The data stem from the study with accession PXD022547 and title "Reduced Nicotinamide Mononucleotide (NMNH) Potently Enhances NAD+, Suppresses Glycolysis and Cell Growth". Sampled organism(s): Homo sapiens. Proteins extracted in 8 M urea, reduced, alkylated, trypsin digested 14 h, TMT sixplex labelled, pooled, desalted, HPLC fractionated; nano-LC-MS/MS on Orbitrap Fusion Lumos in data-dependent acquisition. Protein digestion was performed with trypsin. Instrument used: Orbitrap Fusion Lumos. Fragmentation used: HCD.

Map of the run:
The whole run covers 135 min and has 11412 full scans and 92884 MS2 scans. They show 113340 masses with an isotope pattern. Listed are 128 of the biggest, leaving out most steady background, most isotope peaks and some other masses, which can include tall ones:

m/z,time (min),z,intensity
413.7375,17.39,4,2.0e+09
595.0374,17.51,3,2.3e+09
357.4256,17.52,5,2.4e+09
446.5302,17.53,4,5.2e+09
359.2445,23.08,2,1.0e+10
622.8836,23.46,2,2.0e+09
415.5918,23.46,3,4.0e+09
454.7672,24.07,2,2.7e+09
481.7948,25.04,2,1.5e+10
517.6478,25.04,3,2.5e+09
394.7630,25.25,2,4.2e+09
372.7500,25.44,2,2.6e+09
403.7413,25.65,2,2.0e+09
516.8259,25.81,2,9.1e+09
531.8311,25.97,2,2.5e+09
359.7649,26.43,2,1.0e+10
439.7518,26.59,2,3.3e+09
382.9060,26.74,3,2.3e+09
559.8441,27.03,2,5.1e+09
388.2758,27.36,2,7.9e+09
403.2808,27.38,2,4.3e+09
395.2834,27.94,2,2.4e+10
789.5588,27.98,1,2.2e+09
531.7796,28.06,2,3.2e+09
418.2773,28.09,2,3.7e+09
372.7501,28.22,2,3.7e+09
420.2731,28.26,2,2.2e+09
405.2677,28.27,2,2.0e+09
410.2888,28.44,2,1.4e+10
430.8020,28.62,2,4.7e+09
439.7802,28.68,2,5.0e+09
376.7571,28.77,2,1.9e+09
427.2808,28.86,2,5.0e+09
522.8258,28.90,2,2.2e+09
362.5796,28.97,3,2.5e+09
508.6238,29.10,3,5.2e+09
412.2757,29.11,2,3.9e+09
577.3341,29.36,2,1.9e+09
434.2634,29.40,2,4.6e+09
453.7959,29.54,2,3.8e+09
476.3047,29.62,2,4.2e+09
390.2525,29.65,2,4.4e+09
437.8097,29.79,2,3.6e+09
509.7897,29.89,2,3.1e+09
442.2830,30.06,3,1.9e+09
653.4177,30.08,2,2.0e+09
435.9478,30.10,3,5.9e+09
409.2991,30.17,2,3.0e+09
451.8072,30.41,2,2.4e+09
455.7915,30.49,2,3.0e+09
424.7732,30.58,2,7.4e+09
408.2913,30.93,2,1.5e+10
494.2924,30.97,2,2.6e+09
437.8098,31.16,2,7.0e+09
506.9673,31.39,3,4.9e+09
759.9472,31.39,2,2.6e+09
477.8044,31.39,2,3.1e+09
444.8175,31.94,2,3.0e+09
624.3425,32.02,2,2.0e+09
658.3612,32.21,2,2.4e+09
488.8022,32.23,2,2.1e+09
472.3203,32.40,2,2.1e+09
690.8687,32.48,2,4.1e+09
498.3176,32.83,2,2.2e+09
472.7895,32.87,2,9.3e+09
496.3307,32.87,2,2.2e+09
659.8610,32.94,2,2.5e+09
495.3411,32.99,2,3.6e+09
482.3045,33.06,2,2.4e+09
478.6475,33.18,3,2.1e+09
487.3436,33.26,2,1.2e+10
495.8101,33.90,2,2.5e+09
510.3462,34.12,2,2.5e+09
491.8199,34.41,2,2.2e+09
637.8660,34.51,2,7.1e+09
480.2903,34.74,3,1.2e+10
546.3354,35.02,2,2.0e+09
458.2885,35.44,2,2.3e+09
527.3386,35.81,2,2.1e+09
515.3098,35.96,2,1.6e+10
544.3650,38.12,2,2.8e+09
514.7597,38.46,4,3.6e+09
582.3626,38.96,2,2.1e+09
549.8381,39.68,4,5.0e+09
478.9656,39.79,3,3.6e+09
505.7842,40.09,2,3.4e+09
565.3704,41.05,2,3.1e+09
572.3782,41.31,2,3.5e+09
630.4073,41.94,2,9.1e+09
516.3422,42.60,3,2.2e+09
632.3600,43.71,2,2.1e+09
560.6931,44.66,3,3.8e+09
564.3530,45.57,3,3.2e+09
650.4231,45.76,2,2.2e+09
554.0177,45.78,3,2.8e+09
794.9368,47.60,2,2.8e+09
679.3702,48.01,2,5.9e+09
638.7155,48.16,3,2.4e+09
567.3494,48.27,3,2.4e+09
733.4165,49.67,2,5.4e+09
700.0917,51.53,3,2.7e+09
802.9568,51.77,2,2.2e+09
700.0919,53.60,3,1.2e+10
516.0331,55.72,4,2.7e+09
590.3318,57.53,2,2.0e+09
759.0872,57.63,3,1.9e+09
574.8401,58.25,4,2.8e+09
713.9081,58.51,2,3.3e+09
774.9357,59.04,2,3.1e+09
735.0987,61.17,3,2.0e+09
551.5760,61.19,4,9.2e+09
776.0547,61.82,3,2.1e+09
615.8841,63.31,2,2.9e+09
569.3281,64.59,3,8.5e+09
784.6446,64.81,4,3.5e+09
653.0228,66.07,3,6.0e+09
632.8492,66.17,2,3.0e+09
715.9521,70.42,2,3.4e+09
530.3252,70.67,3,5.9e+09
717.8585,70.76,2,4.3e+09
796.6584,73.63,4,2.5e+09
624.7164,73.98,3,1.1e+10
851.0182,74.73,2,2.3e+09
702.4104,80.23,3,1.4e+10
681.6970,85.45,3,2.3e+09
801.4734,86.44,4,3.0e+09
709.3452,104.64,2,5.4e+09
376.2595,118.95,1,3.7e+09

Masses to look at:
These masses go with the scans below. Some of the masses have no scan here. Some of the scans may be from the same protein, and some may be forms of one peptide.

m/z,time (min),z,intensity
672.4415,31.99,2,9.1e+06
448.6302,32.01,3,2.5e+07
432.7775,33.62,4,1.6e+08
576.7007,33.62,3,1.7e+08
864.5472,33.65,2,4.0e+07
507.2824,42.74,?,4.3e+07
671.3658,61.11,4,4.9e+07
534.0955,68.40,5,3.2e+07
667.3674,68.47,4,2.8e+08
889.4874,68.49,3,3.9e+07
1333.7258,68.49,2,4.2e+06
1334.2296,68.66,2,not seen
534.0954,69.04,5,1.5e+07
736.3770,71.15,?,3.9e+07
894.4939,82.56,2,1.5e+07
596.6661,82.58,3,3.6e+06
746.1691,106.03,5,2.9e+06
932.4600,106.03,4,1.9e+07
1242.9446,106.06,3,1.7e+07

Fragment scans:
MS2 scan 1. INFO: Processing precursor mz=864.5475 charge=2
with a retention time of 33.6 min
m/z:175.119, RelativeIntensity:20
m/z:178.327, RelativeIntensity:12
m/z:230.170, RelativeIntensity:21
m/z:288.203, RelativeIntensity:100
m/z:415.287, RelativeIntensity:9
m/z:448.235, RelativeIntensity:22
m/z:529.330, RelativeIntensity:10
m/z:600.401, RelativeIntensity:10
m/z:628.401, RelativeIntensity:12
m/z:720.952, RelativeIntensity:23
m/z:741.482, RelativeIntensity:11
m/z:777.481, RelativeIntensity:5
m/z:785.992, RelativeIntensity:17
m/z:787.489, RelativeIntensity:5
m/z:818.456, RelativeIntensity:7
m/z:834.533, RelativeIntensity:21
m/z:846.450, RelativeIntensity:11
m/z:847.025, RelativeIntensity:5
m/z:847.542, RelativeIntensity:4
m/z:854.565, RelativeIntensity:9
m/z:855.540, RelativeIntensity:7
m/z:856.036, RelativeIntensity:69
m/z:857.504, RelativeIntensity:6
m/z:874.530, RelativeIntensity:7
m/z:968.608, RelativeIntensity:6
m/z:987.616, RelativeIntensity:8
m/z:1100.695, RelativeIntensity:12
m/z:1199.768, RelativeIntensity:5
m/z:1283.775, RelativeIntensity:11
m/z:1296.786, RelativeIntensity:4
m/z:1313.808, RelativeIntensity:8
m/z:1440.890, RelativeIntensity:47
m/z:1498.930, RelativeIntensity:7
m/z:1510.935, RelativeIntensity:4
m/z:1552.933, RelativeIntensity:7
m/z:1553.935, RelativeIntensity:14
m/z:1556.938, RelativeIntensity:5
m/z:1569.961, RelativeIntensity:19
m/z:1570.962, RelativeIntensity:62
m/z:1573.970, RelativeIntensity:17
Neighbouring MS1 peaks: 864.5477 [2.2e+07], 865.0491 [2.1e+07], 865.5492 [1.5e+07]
Peak labels: y1 +R at 175.119 | y2 +I at 288.203 | y5 +NK[TMT6plex]D at 874.530 | y6 +I at 987.616 | y7 +L at 1100.695 | y8 +V at 1199.768 | y9 +N at 1313.808 | b2 +GK[TMT6plex] at 415.287 | b3 +N at 529.330 | b4 +V at 628.401 | b5 +L at 741.482 | b6 +I at 854.565 | b7 +N at 968.608 | b9 +K[TMT6plex]D at 1440.890 | b9²⁺ at 720.952 | y5-NH3 at 857.504 | y9-NH3 at 1296.786 | a4 at 600.401 | parent-H2O²⁺ at 855.540 | parent-NH3²⁺ at 856.036 | cleaved tag at 230.170
First choice: GK[TMT6plex]NVLINK[TMT6plex]DIR
Conf.: 0.99
Not ruled out: none

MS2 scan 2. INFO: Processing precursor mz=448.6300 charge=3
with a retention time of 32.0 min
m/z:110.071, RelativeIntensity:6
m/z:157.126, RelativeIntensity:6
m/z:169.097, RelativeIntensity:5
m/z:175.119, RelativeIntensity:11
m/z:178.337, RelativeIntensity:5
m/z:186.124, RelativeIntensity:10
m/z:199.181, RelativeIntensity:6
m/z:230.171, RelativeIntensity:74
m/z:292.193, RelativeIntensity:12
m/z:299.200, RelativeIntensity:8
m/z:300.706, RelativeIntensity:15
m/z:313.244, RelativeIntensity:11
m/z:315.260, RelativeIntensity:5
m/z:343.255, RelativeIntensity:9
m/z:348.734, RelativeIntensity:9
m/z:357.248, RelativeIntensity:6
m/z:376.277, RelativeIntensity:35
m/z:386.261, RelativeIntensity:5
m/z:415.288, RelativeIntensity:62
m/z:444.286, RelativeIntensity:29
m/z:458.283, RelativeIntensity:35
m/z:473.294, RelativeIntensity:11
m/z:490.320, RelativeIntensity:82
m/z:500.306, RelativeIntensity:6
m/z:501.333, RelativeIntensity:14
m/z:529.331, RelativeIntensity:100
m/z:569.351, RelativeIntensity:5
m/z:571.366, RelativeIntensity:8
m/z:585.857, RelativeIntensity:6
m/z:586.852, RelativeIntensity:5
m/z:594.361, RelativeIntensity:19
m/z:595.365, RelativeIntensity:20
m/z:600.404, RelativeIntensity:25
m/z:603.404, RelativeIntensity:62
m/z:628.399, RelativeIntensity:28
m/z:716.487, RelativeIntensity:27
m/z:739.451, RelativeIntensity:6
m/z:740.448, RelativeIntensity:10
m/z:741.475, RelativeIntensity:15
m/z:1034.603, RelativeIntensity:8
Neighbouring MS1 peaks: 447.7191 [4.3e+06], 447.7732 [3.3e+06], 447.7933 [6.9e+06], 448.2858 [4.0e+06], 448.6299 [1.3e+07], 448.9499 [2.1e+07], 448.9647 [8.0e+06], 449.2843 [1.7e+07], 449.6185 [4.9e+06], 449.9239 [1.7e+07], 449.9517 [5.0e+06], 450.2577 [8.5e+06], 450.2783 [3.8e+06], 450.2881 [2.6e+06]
Relative to scan 1, the neutral mass is about 384.21 Da lighter. Recurring here: scan 1's b2, b3 and b4. Shifted by that mass: scan 1's y5 to 490.320 (y2 here), y6 to 603.404 (y3 here), y7 to 716.487 (y4 here).
Peak labels: y1 +K[TMT6plex] at 376.277 | y2 +N at 490.320 | y3 +I at 603.404 | y4 +L at 716.487 | b2 +GK[TMT6plex] at 415.288 | b3 +N at 529.331 | b4 +V at 628.399 | y2-NH3 at 473.294 | a3 at 501.333 | a4 at 600.404 | cleaved tag at 230.171
First choice: GK[TMT6plex]NVLINK[TMT6plex]
Conf.: 0.99
Not ruled out: none

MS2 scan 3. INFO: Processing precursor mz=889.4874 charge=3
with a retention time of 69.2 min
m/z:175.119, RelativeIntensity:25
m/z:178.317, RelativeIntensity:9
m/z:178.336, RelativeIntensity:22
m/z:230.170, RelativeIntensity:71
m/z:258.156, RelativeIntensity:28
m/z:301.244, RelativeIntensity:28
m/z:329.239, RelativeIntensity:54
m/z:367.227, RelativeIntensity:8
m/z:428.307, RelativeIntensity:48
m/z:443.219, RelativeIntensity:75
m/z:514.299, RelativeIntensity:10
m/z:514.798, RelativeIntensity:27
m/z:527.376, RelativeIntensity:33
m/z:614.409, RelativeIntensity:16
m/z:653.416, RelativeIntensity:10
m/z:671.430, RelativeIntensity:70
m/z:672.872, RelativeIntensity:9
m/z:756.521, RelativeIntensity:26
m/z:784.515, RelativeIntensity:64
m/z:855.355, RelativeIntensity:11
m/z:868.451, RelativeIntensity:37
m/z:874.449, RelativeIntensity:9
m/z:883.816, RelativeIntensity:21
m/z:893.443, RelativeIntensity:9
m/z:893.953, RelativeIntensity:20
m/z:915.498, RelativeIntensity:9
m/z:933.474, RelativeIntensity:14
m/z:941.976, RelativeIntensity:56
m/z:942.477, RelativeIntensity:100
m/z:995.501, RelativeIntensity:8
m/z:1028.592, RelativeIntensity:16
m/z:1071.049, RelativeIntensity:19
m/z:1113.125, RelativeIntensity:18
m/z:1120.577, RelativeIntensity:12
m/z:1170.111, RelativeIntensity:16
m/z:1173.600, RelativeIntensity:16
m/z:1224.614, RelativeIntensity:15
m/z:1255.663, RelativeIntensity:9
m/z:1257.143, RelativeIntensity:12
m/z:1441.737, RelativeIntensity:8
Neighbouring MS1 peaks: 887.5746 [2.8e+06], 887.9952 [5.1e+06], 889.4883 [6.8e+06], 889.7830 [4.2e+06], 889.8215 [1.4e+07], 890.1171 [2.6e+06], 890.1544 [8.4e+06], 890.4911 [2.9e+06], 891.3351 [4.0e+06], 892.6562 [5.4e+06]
Peak labels: y1 +R at 175.119 | y3 +HM at 443.219 | y5 +K[TMT6plex]D at 915.498 | y6 +L at 1028.592 | y6²⁺ at 514.798 | y13²⁺ at 893.443 | y14²⁺ +P at 941.976 | b1 +[TMT6plex]-V at 329.239 | b2 +V at 428.307 | b3 +V at 527.376 | b4 +S at 614.409 | b5 +G at 671.430 | b6 +L at 784.515 | b5-H2O at 653.416 | a1 at 301.244 | a6 at 756.521 | parent-NH3³⁺ at 883.816 | cleaved tag at 230.170 | y14²⁺ M+1 at 942.477
First choice: [TMT6plex]-VVVSGLPPSGSWQDLK[TMT6plex]DHMR
Conf.: 0.99
Not ruled out: none

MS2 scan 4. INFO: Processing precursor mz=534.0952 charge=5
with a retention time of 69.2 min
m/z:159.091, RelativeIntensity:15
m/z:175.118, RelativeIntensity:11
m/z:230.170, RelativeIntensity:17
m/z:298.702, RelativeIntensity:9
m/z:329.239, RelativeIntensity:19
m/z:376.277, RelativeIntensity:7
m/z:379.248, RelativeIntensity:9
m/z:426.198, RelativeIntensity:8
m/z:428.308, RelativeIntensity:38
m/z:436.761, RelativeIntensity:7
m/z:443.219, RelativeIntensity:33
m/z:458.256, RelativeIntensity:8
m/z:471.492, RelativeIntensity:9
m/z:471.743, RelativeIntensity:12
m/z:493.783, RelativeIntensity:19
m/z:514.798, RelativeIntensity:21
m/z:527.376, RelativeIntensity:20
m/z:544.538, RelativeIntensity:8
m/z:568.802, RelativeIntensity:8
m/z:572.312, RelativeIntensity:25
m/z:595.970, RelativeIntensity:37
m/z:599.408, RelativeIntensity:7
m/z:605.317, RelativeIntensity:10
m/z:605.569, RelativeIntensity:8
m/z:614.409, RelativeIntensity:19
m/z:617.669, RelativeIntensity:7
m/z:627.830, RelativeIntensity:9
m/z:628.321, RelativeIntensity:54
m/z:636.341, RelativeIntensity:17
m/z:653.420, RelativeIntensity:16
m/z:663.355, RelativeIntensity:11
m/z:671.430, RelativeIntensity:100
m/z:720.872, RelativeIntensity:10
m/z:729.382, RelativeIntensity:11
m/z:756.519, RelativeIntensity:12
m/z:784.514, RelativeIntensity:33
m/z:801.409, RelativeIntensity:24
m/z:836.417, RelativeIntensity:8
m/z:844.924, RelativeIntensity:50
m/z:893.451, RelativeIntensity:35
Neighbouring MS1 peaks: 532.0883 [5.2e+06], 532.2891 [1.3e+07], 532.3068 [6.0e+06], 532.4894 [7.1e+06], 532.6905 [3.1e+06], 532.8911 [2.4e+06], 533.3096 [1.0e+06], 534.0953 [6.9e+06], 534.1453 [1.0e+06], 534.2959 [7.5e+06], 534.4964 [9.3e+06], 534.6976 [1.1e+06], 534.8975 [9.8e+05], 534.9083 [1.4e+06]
Same neutral mass as scan 3, in a different charge state and at about the same time. Recurring here: scan 3's b3, b4, b5, b6, y1, y3, y6²⁺ and y13²⁺.
Peak labels: y1 +R at 175.118 | y3 +HM at 443.219 | y5²⁺ +K[TMT6plex]D at 458.256 | y6²⁺ +L at 514.798 | y7²⁺ +D at 572.312 | y8²⁺ +Q at 636.341 | y9²⁺ +W at 729.382 | y11²⁺ +GS at 801.409 | y12²⁺ +S at 844.924 | y13²⁺ +P at 893.451 | y13³⁺ at 595.970 | y14³⁺ +P at 628.321 | b1 +[TMT6plex]-V at 329.239 | b2 +V at 428.308 | b3 +V at 527.376 | b4 +S at 614.409 | b5 +G at 671.430 | b6 +L at 784.514 | y8-NH3²⁺ at 627.830 | y9-NH3²⁺ at 720.872 | y12-NH3²⁺ at 836.417 | b5-H2O at 653.420 | a6 at 756.519 | int. PPSGS at 426.198 | imm. W at 159.091 | cleaved tag at 230.170
First choice: [TMT6plex]-VVVSGLPPSGSWQDLK[TMT6plex]DHMR
Conf.: 0.99
Not ruled out: none

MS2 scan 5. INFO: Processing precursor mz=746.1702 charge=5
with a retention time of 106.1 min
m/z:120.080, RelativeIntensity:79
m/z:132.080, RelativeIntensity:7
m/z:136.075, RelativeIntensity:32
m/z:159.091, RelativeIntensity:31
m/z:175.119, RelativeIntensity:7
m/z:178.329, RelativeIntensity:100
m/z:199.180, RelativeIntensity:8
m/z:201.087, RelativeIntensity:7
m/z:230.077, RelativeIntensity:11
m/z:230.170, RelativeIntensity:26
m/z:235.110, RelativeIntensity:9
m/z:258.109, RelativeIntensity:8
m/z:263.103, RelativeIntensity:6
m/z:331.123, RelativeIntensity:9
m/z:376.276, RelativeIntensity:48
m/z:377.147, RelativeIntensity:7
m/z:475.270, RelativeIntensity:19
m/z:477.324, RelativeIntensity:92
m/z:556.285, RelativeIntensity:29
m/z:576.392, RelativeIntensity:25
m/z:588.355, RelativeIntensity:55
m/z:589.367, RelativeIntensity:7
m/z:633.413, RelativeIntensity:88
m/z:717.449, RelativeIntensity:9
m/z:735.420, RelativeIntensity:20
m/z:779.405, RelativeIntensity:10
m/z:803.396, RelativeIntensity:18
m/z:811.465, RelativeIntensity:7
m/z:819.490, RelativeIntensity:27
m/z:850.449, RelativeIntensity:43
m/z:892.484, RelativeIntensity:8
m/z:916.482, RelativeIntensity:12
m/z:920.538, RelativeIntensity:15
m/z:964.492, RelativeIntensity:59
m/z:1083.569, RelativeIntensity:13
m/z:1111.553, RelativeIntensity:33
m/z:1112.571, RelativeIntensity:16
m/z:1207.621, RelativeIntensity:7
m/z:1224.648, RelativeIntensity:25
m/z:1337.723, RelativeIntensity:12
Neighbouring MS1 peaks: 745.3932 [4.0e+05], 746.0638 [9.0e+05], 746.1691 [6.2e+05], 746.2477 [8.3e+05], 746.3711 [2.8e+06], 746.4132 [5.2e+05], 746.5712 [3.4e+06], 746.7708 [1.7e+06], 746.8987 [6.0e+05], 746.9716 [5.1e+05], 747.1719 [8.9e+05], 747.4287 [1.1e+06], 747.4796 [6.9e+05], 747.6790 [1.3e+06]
Peak labels: y1 +K[TMT6plex] at 376.276 | y2 +T at 477.324 | y3 +V at 576.392 | y4 +G at 633.413 | y5 +W at 819.490 | y6 +T at 920.538 | b3 +[TMT6plex]-SGT at 475.270 | b4 +I at 588.355 | b5 +F at 735.420 | b6 +D at 850.449 | b7 +N at 964.492 | b8 +F at 1111.553 | b9 +L at 1224.648 | b10 +I at 1337.723 | b9-NH3 at 1207.621 | a8 at 1083.569 | int. EA at 201.087 | int. DN at 230.077 | int. AY at 235.110 | int. FD at 263.103 | int. TND at 331.123 | int. FDN at 377.147 | imm. F at 120.080 | imm. Y at 136.075 | imm. W at 159.091 | cleaved tag at 230.170
First choice: [TMT6plex]-SGTIFDNFLITNDEAYAEEFGNETWGVTK[TMT6plex]
Conf.: 0.99
Not ruled out: none

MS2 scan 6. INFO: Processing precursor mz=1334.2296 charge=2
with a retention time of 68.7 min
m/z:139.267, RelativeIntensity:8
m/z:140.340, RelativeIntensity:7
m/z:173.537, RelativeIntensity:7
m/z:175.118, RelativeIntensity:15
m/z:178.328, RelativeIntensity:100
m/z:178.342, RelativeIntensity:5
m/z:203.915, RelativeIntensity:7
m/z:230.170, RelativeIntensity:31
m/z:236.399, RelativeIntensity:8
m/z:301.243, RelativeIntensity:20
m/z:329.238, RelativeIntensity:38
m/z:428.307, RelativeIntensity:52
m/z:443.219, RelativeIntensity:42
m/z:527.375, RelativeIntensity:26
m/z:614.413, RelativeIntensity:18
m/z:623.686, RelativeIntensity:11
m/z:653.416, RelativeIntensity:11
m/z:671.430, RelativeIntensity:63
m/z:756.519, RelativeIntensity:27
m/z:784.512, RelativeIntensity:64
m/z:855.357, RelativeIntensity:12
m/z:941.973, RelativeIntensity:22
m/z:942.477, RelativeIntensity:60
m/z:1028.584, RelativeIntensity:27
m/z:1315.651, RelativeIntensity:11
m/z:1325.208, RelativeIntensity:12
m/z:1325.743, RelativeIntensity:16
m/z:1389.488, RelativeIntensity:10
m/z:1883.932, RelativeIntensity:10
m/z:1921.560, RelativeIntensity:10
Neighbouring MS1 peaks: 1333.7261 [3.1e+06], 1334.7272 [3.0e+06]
Peak labels: y1 +R at 175.118 | y3 +HM at 443.219 | y6 +LK[TMT6plex]D at 1028.584 | y14²⁺ at 941.973 | b1 +[TMT6plex]-V at 329.238 | b2 +V at 428.307 | b3 +V at 527.375 | b4 +S at 614.413 | b5 +G at 671.430 | b6 +L at 784.512 | b5-H2O at 653.416 | a1 at 301.243 | a6 at 756.519 | parent-NH3²⁺ at 1325.208 | cleaved tag at 230.170 | y14²⁺ M+1 at 942.477
First choice: [TMT6plex]-VVVSGLPPSGSWQDLK[TMT6plex]DHMR at M+1
Conf.: 0.90
Not ruled out: none

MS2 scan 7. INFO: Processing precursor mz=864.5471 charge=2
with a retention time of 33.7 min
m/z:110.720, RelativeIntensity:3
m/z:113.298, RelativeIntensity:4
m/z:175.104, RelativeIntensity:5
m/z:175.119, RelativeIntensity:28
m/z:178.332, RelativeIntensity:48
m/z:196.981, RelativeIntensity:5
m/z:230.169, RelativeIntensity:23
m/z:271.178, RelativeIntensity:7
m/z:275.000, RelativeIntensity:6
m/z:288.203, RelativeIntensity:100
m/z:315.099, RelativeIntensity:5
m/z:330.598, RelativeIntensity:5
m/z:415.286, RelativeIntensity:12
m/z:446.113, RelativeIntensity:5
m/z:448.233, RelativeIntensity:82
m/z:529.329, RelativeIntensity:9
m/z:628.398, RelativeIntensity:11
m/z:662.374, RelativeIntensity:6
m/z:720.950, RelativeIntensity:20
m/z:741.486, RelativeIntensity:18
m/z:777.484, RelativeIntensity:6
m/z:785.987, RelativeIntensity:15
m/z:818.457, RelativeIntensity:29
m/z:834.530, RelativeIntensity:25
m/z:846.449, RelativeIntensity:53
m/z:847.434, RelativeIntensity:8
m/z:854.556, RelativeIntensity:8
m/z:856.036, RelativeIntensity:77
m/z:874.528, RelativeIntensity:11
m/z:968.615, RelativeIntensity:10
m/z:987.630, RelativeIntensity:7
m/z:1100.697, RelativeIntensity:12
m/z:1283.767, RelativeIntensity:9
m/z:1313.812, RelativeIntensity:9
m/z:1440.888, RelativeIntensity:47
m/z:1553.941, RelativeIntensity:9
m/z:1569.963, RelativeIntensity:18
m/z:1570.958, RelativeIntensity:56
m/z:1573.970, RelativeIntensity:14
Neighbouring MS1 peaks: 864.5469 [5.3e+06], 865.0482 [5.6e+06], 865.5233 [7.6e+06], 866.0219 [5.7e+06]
The same precursor as scan 1 and at about the same time. The peaks in common include that scan's b7, b9, b9²⁺, y1, y2, y5, y7 and y9.
Peak labels: y1 +R at 175.119 | y2 +I at 288.203 | y5 +NK[TMT6plex]D at 874.528 | y7 +LI at 1100.697 | y9 +NV at 1313.812 | b2 +GK[TMT6plex] at 415.286 | b3 +N at 529.329 | b4 +V at 628.398 | b5 +L at 741.486 | b6 +I at 854.556 | b7 +N at 968.615 | b9 +K[TMT6plex]D at 1440.888 | b9²⁺ at 720.950 | b10²⁺ +I at 777.484 | y2-NH3 at 271.178 | parent-NH3²⁺ at 856.036 | cleaved tag at 230.169
First choice: GK[TMT6plex]NVLINK[TMT6plex]DIR
Conf.: 0.99
Not ruled out: none

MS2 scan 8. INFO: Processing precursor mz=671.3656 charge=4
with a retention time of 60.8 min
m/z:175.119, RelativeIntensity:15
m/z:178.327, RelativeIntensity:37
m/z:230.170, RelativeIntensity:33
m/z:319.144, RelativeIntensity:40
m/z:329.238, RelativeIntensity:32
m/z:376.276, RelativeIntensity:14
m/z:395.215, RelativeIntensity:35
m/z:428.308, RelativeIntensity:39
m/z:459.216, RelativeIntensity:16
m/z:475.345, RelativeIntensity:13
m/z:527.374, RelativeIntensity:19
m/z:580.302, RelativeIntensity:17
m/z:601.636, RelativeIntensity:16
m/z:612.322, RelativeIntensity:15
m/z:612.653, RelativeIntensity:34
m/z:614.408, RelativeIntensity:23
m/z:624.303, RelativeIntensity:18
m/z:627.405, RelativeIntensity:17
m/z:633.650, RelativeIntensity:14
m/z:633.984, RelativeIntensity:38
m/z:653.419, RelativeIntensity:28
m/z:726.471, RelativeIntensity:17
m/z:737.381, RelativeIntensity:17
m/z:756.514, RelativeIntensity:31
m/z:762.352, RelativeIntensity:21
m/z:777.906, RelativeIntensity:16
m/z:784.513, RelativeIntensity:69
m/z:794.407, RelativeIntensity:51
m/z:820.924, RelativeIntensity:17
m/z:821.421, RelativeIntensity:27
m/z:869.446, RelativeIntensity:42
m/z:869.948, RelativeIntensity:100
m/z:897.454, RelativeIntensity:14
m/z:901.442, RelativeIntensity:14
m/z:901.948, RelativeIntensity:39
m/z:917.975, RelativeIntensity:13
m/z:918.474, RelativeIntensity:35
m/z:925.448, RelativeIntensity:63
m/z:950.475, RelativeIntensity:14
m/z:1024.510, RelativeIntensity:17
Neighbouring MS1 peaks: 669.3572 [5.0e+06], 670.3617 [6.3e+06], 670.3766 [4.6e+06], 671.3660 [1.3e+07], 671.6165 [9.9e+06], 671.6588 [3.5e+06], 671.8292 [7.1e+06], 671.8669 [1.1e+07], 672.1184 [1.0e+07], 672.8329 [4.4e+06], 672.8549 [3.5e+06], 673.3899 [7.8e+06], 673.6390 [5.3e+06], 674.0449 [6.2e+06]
Against scan 3, the neutral mass is about 15.99 Da heavier. The peaks in common include that scan's b1, b2, b3, b4, b6 and y1. Moved by the same mass, divided by the ion's charge: scan 3's y3 to 459.216, y13²⁺ to 901.442.
Peak labels: y1 +R at 175.119 | y3 +HM[Oxidation] at 459.216 | y7²⁺ at 580.302 | y9²⁺ +WQ at 737.381 | y13²⁺ at 901.442 | y14³⁺ +P at 633.650 | b1 +[TMT6plex]-V at 329.238 | b2 +V at 428.308 | b3 +V at 527.374 | b4 +S at 614.408 | b6 +GL at 784.513 | y3-CH4SO at 395.215 | y13-CH4SO²⁺ at 869.446 | b5-H2O at 653.419 | a6 at 756.514 | cleaved tag at 230.170
First choice: [TMT6plex]-VVVSGLPPSGSWQDLK[TMT6plex]DHM[Oxidation]R
Conf.: 0.99
Not ruled out: none

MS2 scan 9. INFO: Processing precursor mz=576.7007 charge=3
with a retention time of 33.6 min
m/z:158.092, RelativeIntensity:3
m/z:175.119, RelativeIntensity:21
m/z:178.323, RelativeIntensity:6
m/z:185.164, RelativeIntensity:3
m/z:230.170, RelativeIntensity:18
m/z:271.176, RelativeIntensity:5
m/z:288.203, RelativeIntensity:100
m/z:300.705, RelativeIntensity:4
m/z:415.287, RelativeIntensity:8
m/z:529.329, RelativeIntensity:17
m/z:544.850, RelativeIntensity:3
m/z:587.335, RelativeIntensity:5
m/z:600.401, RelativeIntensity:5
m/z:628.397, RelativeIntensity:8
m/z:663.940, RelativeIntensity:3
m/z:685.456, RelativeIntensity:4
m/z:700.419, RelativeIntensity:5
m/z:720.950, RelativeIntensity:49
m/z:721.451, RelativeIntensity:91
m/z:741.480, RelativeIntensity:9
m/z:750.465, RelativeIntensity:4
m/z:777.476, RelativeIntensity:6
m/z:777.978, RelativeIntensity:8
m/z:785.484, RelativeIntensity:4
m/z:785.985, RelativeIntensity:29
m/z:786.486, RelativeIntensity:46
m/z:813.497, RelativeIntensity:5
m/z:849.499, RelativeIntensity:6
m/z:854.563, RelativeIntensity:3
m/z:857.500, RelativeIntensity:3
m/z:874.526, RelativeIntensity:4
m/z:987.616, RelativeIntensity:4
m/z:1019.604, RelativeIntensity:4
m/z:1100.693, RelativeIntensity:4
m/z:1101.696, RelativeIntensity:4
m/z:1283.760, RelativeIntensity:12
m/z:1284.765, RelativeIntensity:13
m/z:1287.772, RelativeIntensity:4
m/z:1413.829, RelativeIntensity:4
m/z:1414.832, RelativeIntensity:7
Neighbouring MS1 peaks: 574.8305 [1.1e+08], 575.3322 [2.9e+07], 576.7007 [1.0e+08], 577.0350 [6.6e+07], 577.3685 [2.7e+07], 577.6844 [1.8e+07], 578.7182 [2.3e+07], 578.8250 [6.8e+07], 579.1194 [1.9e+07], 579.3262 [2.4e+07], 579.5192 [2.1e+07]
The same neutral mass as scan 1, at another charge and at about the same time. The peaks in common include scan 1's b5, b6, b9²⁺, y1, y2, y5, y6 and y7.
Peak labels: y1 +R at 175.119 | y2 +I at 288.203 | y5 +NK[TMT6plex]D at 874.526 | y6 +I at 987.616 | y7 +L at 1100.693 | b2 +GK[TMT6plex] at 415.287 | b3 +N at 529.329 | b4 +V at 628.397 | b5 +L at 741.480 | b6 +I at 854.563 | b9²⁺ +NK[TMT6plex]D at 720.950 | y1-NH3 at 158.092 | y2-NH3 at 271.176 | y5-NH3 at 857.500 | a4 at 600.401 | int. NK[TMT6plex]D at 587.335 | int. INK[TMT6plex]D at 700.419 | cleaved tag at 230.170 | y7 M+1 at 1101.696
First choice: GK[TMT6plex]NVLINK[TMT6plex]DIR
Conf.: 0.99
Not ruled out: none

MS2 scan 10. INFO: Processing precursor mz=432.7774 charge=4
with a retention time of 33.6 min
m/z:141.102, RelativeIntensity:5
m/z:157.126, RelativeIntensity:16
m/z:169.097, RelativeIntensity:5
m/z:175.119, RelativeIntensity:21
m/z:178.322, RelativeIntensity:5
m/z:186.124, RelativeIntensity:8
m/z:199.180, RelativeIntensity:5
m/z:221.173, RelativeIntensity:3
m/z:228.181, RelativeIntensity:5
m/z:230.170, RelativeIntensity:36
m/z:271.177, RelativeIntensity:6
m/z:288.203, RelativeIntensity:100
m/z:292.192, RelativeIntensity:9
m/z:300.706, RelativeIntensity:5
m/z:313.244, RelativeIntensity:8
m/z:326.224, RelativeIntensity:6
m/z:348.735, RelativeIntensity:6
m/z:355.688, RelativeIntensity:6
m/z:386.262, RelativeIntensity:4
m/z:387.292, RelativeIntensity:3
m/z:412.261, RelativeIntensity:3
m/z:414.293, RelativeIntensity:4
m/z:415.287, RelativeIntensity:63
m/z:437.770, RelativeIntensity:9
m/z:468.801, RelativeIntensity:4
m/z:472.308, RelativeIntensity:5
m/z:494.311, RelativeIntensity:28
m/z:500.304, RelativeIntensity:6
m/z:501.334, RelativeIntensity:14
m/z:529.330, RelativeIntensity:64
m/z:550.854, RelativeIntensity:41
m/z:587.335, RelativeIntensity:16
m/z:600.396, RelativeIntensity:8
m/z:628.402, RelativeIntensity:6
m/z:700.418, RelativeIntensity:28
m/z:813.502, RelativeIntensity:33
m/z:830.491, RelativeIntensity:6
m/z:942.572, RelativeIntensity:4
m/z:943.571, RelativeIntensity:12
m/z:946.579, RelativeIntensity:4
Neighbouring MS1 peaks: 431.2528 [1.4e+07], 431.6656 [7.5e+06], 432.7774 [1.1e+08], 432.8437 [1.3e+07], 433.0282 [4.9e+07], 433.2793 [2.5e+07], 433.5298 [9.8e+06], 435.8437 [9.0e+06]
Same neutral mass as scan 1, in a different charge state and at about the same time. The peaks in common include scan 1's b2, b3, b4, y1 and y2.
Peak labels: y1 +R at 175.119 | y2 +I at 288.203 | y5²⁺ +NK[TMT6plex]D at 437.770 | y6²⁺ +I at 494.311 | y7²⁺ +L at 550.854 | b2 +GK[TMT6plex] at 415.287 | b3 +N at 529.330 | b4 +V at 628.402 | y2-NH3 at 271.177 | a2 at 387.292 | a3 at 501.334 | int. K[TMT6plex]N at 472.308 | int. NK[TMT6plex]D at 587.335 | int. INK[TMT6plex]D at 700.418 | cleaved tag at 230.170
First choice: GK[TMT6plex]NVLINK[TMT6plex]DIR
Conf.: 0.99
Not ruled out: none

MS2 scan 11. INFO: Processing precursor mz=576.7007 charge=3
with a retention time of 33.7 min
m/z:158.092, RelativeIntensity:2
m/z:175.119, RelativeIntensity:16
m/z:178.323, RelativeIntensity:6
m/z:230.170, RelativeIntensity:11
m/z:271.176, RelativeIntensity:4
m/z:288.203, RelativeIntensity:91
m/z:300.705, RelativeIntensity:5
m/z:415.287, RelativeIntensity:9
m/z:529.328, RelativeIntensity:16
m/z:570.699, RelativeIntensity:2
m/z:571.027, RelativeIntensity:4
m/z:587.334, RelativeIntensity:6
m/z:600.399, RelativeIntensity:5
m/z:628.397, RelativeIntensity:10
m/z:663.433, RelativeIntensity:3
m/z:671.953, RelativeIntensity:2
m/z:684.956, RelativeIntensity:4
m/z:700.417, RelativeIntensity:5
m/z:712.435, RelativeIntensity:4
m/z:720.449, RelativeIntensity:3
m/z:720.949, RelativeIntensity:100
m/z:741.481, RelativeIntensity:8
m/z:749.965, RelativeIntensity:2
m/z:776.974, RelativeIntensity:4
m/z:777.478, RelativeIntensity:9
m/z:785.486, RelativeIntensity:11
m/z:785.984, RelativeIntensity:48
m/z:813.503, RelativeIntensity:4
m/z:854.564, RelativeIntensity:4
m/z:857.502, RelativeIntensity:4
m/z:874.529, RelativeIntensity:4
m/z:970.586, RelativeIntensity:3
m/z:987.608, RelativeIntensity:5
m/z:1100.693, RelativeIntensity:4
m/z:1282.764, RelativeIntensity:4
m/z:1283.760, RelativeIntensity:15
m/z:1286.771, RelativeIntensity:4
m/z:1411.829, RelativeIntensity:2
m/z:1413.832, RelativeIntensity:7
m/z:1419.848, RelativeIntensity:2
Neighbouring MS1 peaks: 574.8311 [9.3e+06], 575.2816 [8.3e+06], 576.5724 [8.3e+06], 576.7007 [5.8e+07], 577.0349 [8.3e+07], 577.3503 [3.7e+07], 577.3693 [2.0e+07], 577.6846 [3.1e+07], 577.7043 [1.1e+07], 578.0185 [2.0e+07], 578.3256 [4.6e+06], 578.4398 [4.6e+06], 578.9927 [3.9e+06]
Same precursor as scan 9 and at about the same time. The peaks in common include scan 9's b5, b6, b9²⁺, y1, y2, y5, y6 and y7.
Peak labels: y1 +R at 175.119 | y2 +I at 288.203 | y5 +NK[TMT6plex]D at 874.529 | y6 +I at 987.608 | y7 +L at 1100.693 | b2 +GK[TMT6plex] at 415.287 | b3 +N at 529.328 | b4 +V at 628.397 | b5 +L at 741.481 | b6 +I at 854.564 | b8²⁺ +NK[TMT6plex] at 663.433 | b9²⁺ +D at 720.949 | y1-NH3 at 158.092 | y2-NH3 at 271.176 | y5-NH3 at 857.502 | y6-NH3 at 970.586 | b9-NH3²⁺ at 712.435 | a4 at 600.399 | parent-H2O³⁺ at 570.699 | parent-NH3³⁺ at 571.027 | int. NK[TMT6plex]D at 587.334 | int. INK[TMT6plex]D at 700.417 | cleaved tag at 230.170
First choice: GK[TMT6plex]NVLINK[TMT6plex]DIR
Conf.: 0.99
Not ruled out: none

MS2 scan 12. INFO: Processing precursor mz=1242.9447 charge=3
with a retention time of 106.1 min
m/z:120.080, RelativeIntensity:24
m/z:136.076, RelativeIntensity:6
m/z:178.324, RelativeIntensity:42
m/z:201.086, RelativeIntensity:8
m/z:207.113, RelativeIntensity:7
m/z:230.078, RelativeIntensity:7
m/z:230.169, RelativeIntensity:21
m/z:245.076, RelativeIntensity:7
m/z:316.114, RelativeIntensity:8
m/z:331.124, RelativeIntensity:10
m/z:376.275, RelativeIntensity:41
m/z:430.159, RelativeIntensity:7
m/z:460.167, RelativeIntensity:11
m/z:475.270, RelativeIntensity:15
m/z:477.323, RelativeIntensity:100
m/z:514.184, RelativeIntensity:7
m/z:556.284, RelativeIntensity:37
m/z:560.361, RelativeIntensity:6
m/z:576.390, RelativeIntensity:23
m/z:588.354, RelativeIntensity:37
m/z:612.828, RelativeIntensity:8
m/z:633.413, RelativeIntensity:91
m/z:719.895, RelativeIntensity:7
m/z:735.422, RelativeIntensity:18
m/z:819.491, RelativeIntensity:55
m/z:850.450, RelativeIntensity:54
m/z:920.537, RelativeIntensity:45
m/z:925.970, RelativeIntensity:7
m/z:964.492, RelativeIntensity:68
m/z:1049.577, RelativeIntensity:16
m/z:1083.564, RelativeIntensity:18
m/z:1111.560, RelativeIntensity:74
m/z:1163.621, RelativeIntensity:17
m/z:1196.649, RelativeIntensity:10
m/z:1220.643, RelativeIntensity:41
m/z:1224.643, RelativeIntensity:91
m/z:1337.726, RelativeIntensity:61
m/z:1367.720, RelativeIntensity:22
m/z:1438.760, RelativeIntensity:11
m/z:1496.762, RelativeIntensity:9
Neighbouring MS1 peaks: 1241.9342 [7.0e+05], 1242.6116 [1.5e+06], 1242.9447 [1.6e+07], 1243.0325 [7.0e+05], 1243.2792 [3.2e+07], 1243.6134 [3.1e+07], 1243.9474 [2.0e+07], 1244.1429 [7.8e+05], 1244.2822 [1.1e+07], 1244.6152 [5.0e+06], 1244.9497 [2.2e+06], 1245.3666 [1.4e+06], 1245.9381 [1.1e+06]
The same neutral mass as scan 5, in a different charge state and at about the same time. The peaks in common include scan 5's b9, b10, y1, y2, y3, y4, y5 and y6.
Peak labels: y1 +K[TMT6plex] at 376.275 | y2 +T at 477.323 | y3 +V at 576.390 | y4 +G at 633.413 | y5 +W at 819.491 | y6 +T at 920.537 | y7 +E at 1049.577 | y8 +N at 1163.621 | y9 +G at 1220.643 | y10 +F at 1367.720 | y11 +E at 1496.762 | b3 +[TMT6plex]-SGT at 475.270 | b4 +I at 588.354 | b5 +F at 735.422 | b6 +D at 850.450 | b7 +N at 964.492 | b8 +F at 1111.560 | b9 +L at 1224.643 | b10 +I at 1337.726 | a4 at 560.361 | a8 at 1083.564 | a9 at 1196.649 | int. EA at 201.086 | int. DN at 230.078 | int. DE at 245.076 | int. DEA at 316.114 | int. TND at 331.124 | int. NDEA at 430.159 | int. TNDE at 460.167 | imm. F at 120.080 | imm. Y at 136.076 | cleaved tag at 230.169
First choice: [TMT6plex]-SGTIFDNFLITNDEAYAEEFGNETWGVTK[TMT6plex]
Conf.: 0.99
Not ruled out: none

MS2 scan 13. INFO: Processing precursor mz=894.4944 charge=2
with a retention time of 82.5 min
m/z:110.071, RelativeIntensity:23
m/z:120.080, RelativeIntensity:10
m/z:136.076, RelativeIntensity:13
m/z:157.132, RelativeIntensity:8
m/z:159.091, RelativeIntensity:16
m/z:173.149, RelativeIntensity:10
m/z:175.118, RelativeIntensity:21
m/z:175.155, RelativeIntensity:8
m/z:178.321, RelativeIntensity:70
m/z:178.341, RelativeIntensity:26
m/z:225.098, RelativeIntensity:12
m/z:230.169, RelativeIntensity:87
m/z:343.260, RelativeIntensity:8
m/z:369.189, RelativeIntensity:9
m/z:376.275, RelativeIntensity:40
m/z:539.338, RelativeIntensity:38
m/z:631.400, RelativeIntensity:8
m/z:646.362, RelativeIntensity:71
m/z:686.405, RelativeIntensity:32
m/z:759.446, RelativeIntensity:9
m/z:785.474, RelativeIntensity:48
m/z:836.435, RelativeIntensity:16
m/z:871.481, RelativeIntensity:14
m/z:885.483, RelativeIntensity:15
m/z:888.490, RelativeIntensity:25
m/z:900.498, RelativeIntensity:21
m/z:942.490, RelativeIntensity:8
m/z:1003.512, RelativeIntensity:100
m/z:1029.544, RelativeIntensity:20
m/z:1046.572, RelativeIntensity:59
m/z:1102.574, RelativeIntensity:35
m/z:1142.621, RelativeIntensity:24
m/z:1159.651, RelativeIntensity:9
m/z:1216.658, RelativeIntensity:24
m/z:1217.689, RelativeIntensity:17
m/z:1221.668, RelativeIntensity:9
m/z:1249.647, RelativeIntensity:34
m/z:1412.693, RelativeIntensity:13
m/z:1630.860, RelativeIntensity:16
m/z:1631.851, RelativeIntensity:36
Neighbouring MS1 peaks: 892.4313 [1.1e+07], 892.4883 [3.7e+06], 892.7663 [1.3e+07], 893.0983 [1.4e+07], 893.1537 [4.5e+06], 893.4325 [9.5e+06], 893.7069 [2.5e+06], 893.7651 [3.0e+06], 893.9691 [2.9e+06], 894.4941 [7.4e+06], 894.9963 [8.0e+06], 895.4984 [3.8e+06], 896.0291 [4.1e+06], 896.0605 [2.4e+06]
Peak labels: y1 +K[TMT6plex] at 376.275 | y2 +Y at 539.338 | y3 +F at 686.405 | y4 +V at 785.474 | y5 +D at 900.498 | y6 +E at 1029.544 | y7 +I at 1142.621 | b3 +[TMT6plex]-TK[Lactyl]D at 646.362 | b4 +I at 759.446 | b5 +E at 888.490 | b6 +D at 1003.512 | b7 +V at 1102.574 | b8 +F at 1249.647 | parent-H2O²⁺ at 885.483 | imm. F at 120.080 | imm. Y at 136.076 | cleaved tag at 230.169
First choice: [TMT6plex]-TK[Lactyl]DIEDVFYK[TMT6plex]
Conf.: 0.75
Not ruled out: none

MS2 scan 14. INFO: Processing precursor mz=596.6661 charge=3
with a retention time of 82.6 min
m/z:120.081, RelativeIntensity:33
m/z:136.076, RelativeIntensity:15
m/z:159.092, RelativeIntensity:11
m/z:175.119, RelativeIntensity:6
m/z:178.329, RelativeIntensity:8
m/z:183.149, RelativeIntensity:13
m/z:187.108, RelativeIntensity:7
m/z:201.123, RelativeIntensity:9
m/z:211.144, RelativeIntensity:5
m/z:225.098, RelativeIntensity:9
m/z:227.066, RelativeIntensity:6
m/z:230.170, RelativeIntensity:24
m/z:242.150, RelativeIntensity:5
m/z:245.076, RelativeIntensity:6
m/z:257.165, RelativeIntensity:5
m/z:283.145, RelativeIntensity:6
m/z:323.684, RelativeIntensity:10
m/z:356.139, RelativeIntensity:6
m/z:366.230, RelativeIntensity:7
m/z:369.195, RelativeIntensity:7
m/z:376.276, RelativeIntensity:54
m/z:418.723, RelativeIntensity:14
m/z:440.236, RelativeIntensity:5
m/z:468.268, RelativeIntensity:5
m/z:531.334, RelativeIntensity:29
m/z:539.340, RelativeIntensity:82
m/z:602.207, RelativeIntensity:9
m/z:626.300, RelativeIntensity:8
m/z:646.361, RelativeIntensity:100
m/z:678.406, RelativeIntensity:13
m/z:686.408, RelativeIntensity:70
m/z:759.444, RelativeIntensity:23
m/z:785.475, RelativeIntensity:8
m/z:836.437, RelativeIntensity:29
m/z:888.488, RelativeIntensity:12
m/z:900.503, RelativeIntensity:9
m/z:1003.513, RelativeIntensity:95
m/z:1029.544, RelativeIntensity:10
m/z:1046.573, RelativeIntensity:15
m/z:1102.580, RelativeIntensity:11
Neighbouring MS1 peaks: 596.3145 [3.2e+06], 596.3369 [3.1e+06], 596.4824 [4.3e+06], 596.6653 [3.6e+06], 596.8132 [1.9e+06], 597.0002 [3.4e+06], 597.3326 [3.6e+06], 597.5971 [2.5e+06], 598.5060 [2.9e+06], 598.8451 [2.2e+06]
Peak labels: y1 +K[TMT6plex] at 376.276 | y2 +Y at 539.340 | y3 +F at 686.408 | y4 +V at 785.475 | y5 +D at 900.503 | y6 +E at 1029.544 | b2 +[TMT6plex]-TK[Lactyl] at 531.334 | b3 +D at 646.361 | b3²⁺ at 323.684 | b4 +I at 759.444 | b5 +E at 888.488 | b6 +D at 1003.513 | b7 +V at 1102.580 | b2-H2O²⁺ at 257.165 | int. ED-H2O at 227.066 | int. ED at 245.076 | imm. F at 120.081 | imm. Y at 136.076 | cleaved tag at 230.170
First choice: [TMT6plex]-TK[Lactyl]DIEDVFYK[TMT6plex]
Conf.: 0.75
Not ruled out: none

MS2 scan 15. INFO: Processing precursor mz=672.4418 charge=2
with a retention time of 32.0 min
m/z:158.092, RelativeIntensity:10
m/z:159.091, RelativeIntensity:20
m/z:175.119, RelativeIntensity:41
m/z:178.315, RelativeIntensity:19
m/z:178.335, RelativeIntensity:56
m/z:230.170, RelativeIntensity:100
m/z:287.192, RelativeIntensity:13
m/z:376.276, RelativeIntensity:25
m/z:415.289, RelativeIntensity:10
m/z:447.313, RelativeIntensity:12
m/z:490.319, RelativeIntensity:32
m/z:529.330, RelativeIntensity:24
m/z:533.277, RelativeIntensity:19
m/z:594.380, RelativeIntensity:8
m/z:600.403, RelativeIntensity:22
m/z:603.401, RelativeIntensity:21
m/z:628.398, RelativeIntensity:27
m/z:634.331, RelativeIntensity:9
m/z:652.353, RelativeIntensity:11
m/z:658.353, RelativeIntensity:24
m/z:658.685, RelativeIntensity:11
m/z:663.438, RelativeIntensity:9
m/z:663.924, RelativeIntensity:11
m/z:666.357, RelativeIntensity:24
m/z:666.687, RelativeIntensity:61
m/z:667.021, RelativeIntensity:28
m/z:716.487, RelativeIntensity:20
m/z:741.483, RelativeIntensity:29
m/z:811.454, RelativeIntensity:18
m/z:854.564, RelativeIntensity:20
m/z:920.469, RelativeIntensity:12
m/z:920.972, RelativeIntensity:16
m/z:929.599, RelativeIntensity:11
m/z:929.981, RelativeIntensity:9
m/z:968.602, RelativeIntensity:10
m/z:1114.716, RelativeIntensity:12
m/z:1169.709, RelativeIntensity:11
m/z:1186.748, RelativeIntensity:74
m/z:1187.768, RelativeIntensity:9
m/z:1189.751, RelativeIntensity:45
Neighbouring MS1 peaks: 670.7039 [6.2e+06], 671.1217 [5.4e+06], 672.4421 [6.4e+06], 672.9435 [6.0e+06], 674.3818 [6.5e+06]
The same neutral mass as scan 2, in a different charge state and at about the same time. Recurring here: scan 2's b2, b3, b4, y1, y2, y3 and y4.
Peak labels: y1 +K[TMT6plex] at 376.276 | y2 +N at 490.319 | y3 +I at 603.401 | y4 +L at 716.487 | y6 +NV at 929.599 | b2 +GK[TMT6plex] at 415.289 | b3 +N at 529.330 | b4 +V at 628.398 | b5 +L at 741.483 | b6 +I at 854.564 | b7 +N at 968.602 | a4 at 600.403 | parent-H2O²⁺ at 663.438 | parent-NH3²⁺ at 663.924 | cleaved tag at 230.170
First choice: GK[TMT6plex]NVLINK[TMT6plex]
Conf.: 0.99
Not ruled out: none

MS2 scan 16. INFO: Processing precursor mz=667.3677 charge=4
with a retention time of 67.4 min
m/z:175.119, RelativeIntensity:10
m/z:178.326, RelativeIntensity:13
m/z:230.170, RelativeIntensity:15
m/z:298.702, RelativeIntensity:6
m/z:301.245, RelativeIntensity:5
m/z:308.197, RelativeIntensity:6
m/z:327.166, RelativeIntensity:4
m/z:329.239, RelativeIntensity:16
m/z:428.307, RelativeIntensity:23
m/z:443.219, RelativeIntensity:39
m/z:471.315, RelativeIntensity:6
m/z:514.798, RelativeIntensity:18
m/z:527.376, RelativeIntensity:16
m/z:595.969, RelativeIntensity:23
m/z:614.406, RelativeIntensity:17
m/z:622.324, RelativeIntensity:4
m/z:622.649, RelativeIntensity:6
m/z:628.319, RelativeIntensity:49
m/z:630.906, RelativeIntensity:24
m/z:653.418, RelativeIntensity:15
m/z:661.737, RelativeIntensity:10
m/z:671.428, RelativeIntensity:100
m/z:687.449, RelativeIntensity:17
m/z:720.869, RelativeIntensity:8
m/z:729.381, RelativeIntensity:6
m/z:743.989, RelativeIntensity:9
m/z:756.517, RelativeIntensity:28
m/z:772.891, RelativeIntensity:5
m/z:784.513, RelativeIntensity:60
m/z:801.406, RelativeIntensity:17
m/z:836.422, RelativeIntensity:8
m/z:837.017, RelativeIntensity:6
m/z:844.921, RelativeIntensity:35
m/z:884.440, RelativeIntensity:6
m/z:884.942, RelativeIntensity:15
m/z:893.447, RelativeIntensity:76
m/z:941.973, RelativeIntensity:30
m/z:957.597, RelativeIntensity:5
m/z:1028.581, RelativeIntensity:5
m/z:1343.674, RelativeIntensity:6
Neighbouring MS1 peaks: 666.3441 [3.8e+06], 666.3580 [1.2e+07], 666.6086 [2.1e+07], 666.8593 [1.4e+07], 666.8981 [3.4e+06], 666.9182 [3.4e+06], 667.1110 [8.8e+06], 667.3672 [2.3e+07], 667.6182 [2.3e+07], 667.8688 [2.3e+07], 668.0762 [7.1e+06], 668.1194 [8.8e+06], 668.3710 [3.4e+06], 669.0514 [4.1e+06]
Same neutral mass as scan 3, in a different charge state, but 2 min earlier. Shared peaks include that scan's b5, b6, y1, y3, y6, y6²⁺, y13²⁺ and y14²⁺.
Peak labels: y1 +R at 175.119 | y3 +HM at 443.219 | y6 +LK[TMT6plex]D at 1028.581 | y6²⁺ at 514.798 | y9²⁺ +WQD at 729.381 | y10²⁺ +S at 772.891 | y11²⁺ +G at 801.406 | y12²⁺ +S at 844.921 | y13²⁺ +P at 893.447 | y13³⁺ at 595.969 | y14²⁺ +P at 941.973 | y14³⁺ at 628.319 | b1 +[TMT6plex]-V at 329.239 | b2 +V at 428.307 | b3 +V at 527.376 | b4 +S at 614.406 | b5 +G at 671.428 | b6 +L at 784.513 | y9-NH3²⁺ at 720.869 | y13-H2O²⁺ at 884.440 | y13-NH3²⁺ at 884.942 | b5-H2O at 653.418 | a1 at 301.245 | a6 at 756.517 | int. LPP at 308.197 | cleaved tag at 230.170
First choice: [TMT6plex]-VVVSGLPPSGSWQDLK[TMT6plex]DHMR
Conf.: 0.99
Not ruled out: none

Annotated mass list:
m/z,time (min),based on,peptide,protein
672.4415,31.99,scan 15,GK[TMT6plex]NVLINK[TMT6plex],CALR
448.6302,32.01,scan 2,GK[TMT6plex]NVLINK[TMT6plex],CALR
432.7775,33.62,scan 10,GK[TMT6plex]NVLINK[TMT6plex]DIR,CALR
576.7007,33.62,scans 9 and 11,GK[TMT6plex]NVLINK[TMT6plex]DIR,CALR
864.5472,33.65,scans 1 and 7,GK[TMT6plex]NVLINK[TMT6plex]DIR,CALR
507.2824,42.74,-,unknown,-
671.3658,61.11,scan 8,[TMT6plex]-VVVSGLPPSGSWQDLK[TMT6plex]DHM[Oxidation]R,SRSF1
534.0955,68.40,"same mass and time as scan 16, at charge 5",[TMT6plex]-VVVSGLPPSGSWQDLK[TMT6plex]DHMR,SRSF1
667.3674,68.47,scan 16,[TMT6plex]-VVVSGLPPSGSWQDLK[TMT6plex]DHMR,SRSF1
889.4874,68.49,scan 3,[TMT6plex]-VVVSGLPPSGSWQDLK[TMT6plex]DHMR,SRSF1
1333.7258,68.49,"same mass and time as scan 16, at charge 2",[TMT6plex]-VVVSGLPPSGSWQDLK[TMT6plex]DHMR,SRSF1
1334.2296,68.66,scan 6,[TMT6plex]-VVVSGLPPSGSWQDLK[TMT6plex]DHMR at M+1,SRSF1
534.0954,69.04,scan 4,[TMT6plex]-VVVSGLPPSGSWQDLK[TMT6plex]DHMR,SRSF1
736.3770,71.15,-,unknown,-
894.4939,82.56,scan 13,[TMT6plex]-TK[Lactyl]DIEDVFYK[TMT6plex] (uncertain),"SRSF1, if the peptide is right"
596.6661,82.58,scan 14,[TMT6plex]-TK[Lactyl]DIEDVFYK[TMT6plex] (uncertain),"SRSF1, if the peptide is right"
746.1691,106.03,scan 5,[TMT6plex]-SGTIFDNFLITNDEAYAEEFGNETWGVTK[TMT6plex],CALR
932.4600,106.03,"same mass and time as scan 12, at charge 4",[TMT6plex]-SGTIFDNFLITNDEAYAEEFGNETWGVTK[TMT6plex],CALR
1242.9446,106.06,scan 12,[TMT6plex]-SGTIFDNFLITNDEAYAEEFGNETWGVTK[TMT6plex],CALR

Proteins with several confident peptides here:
- Scans 1, 2, 5, 7, 9, 10, 11, 12 and 15: 3 peptides of Calreticulin (CALR, P27797). These scans cover residues 152-162 and 323-351 of its 417 residues.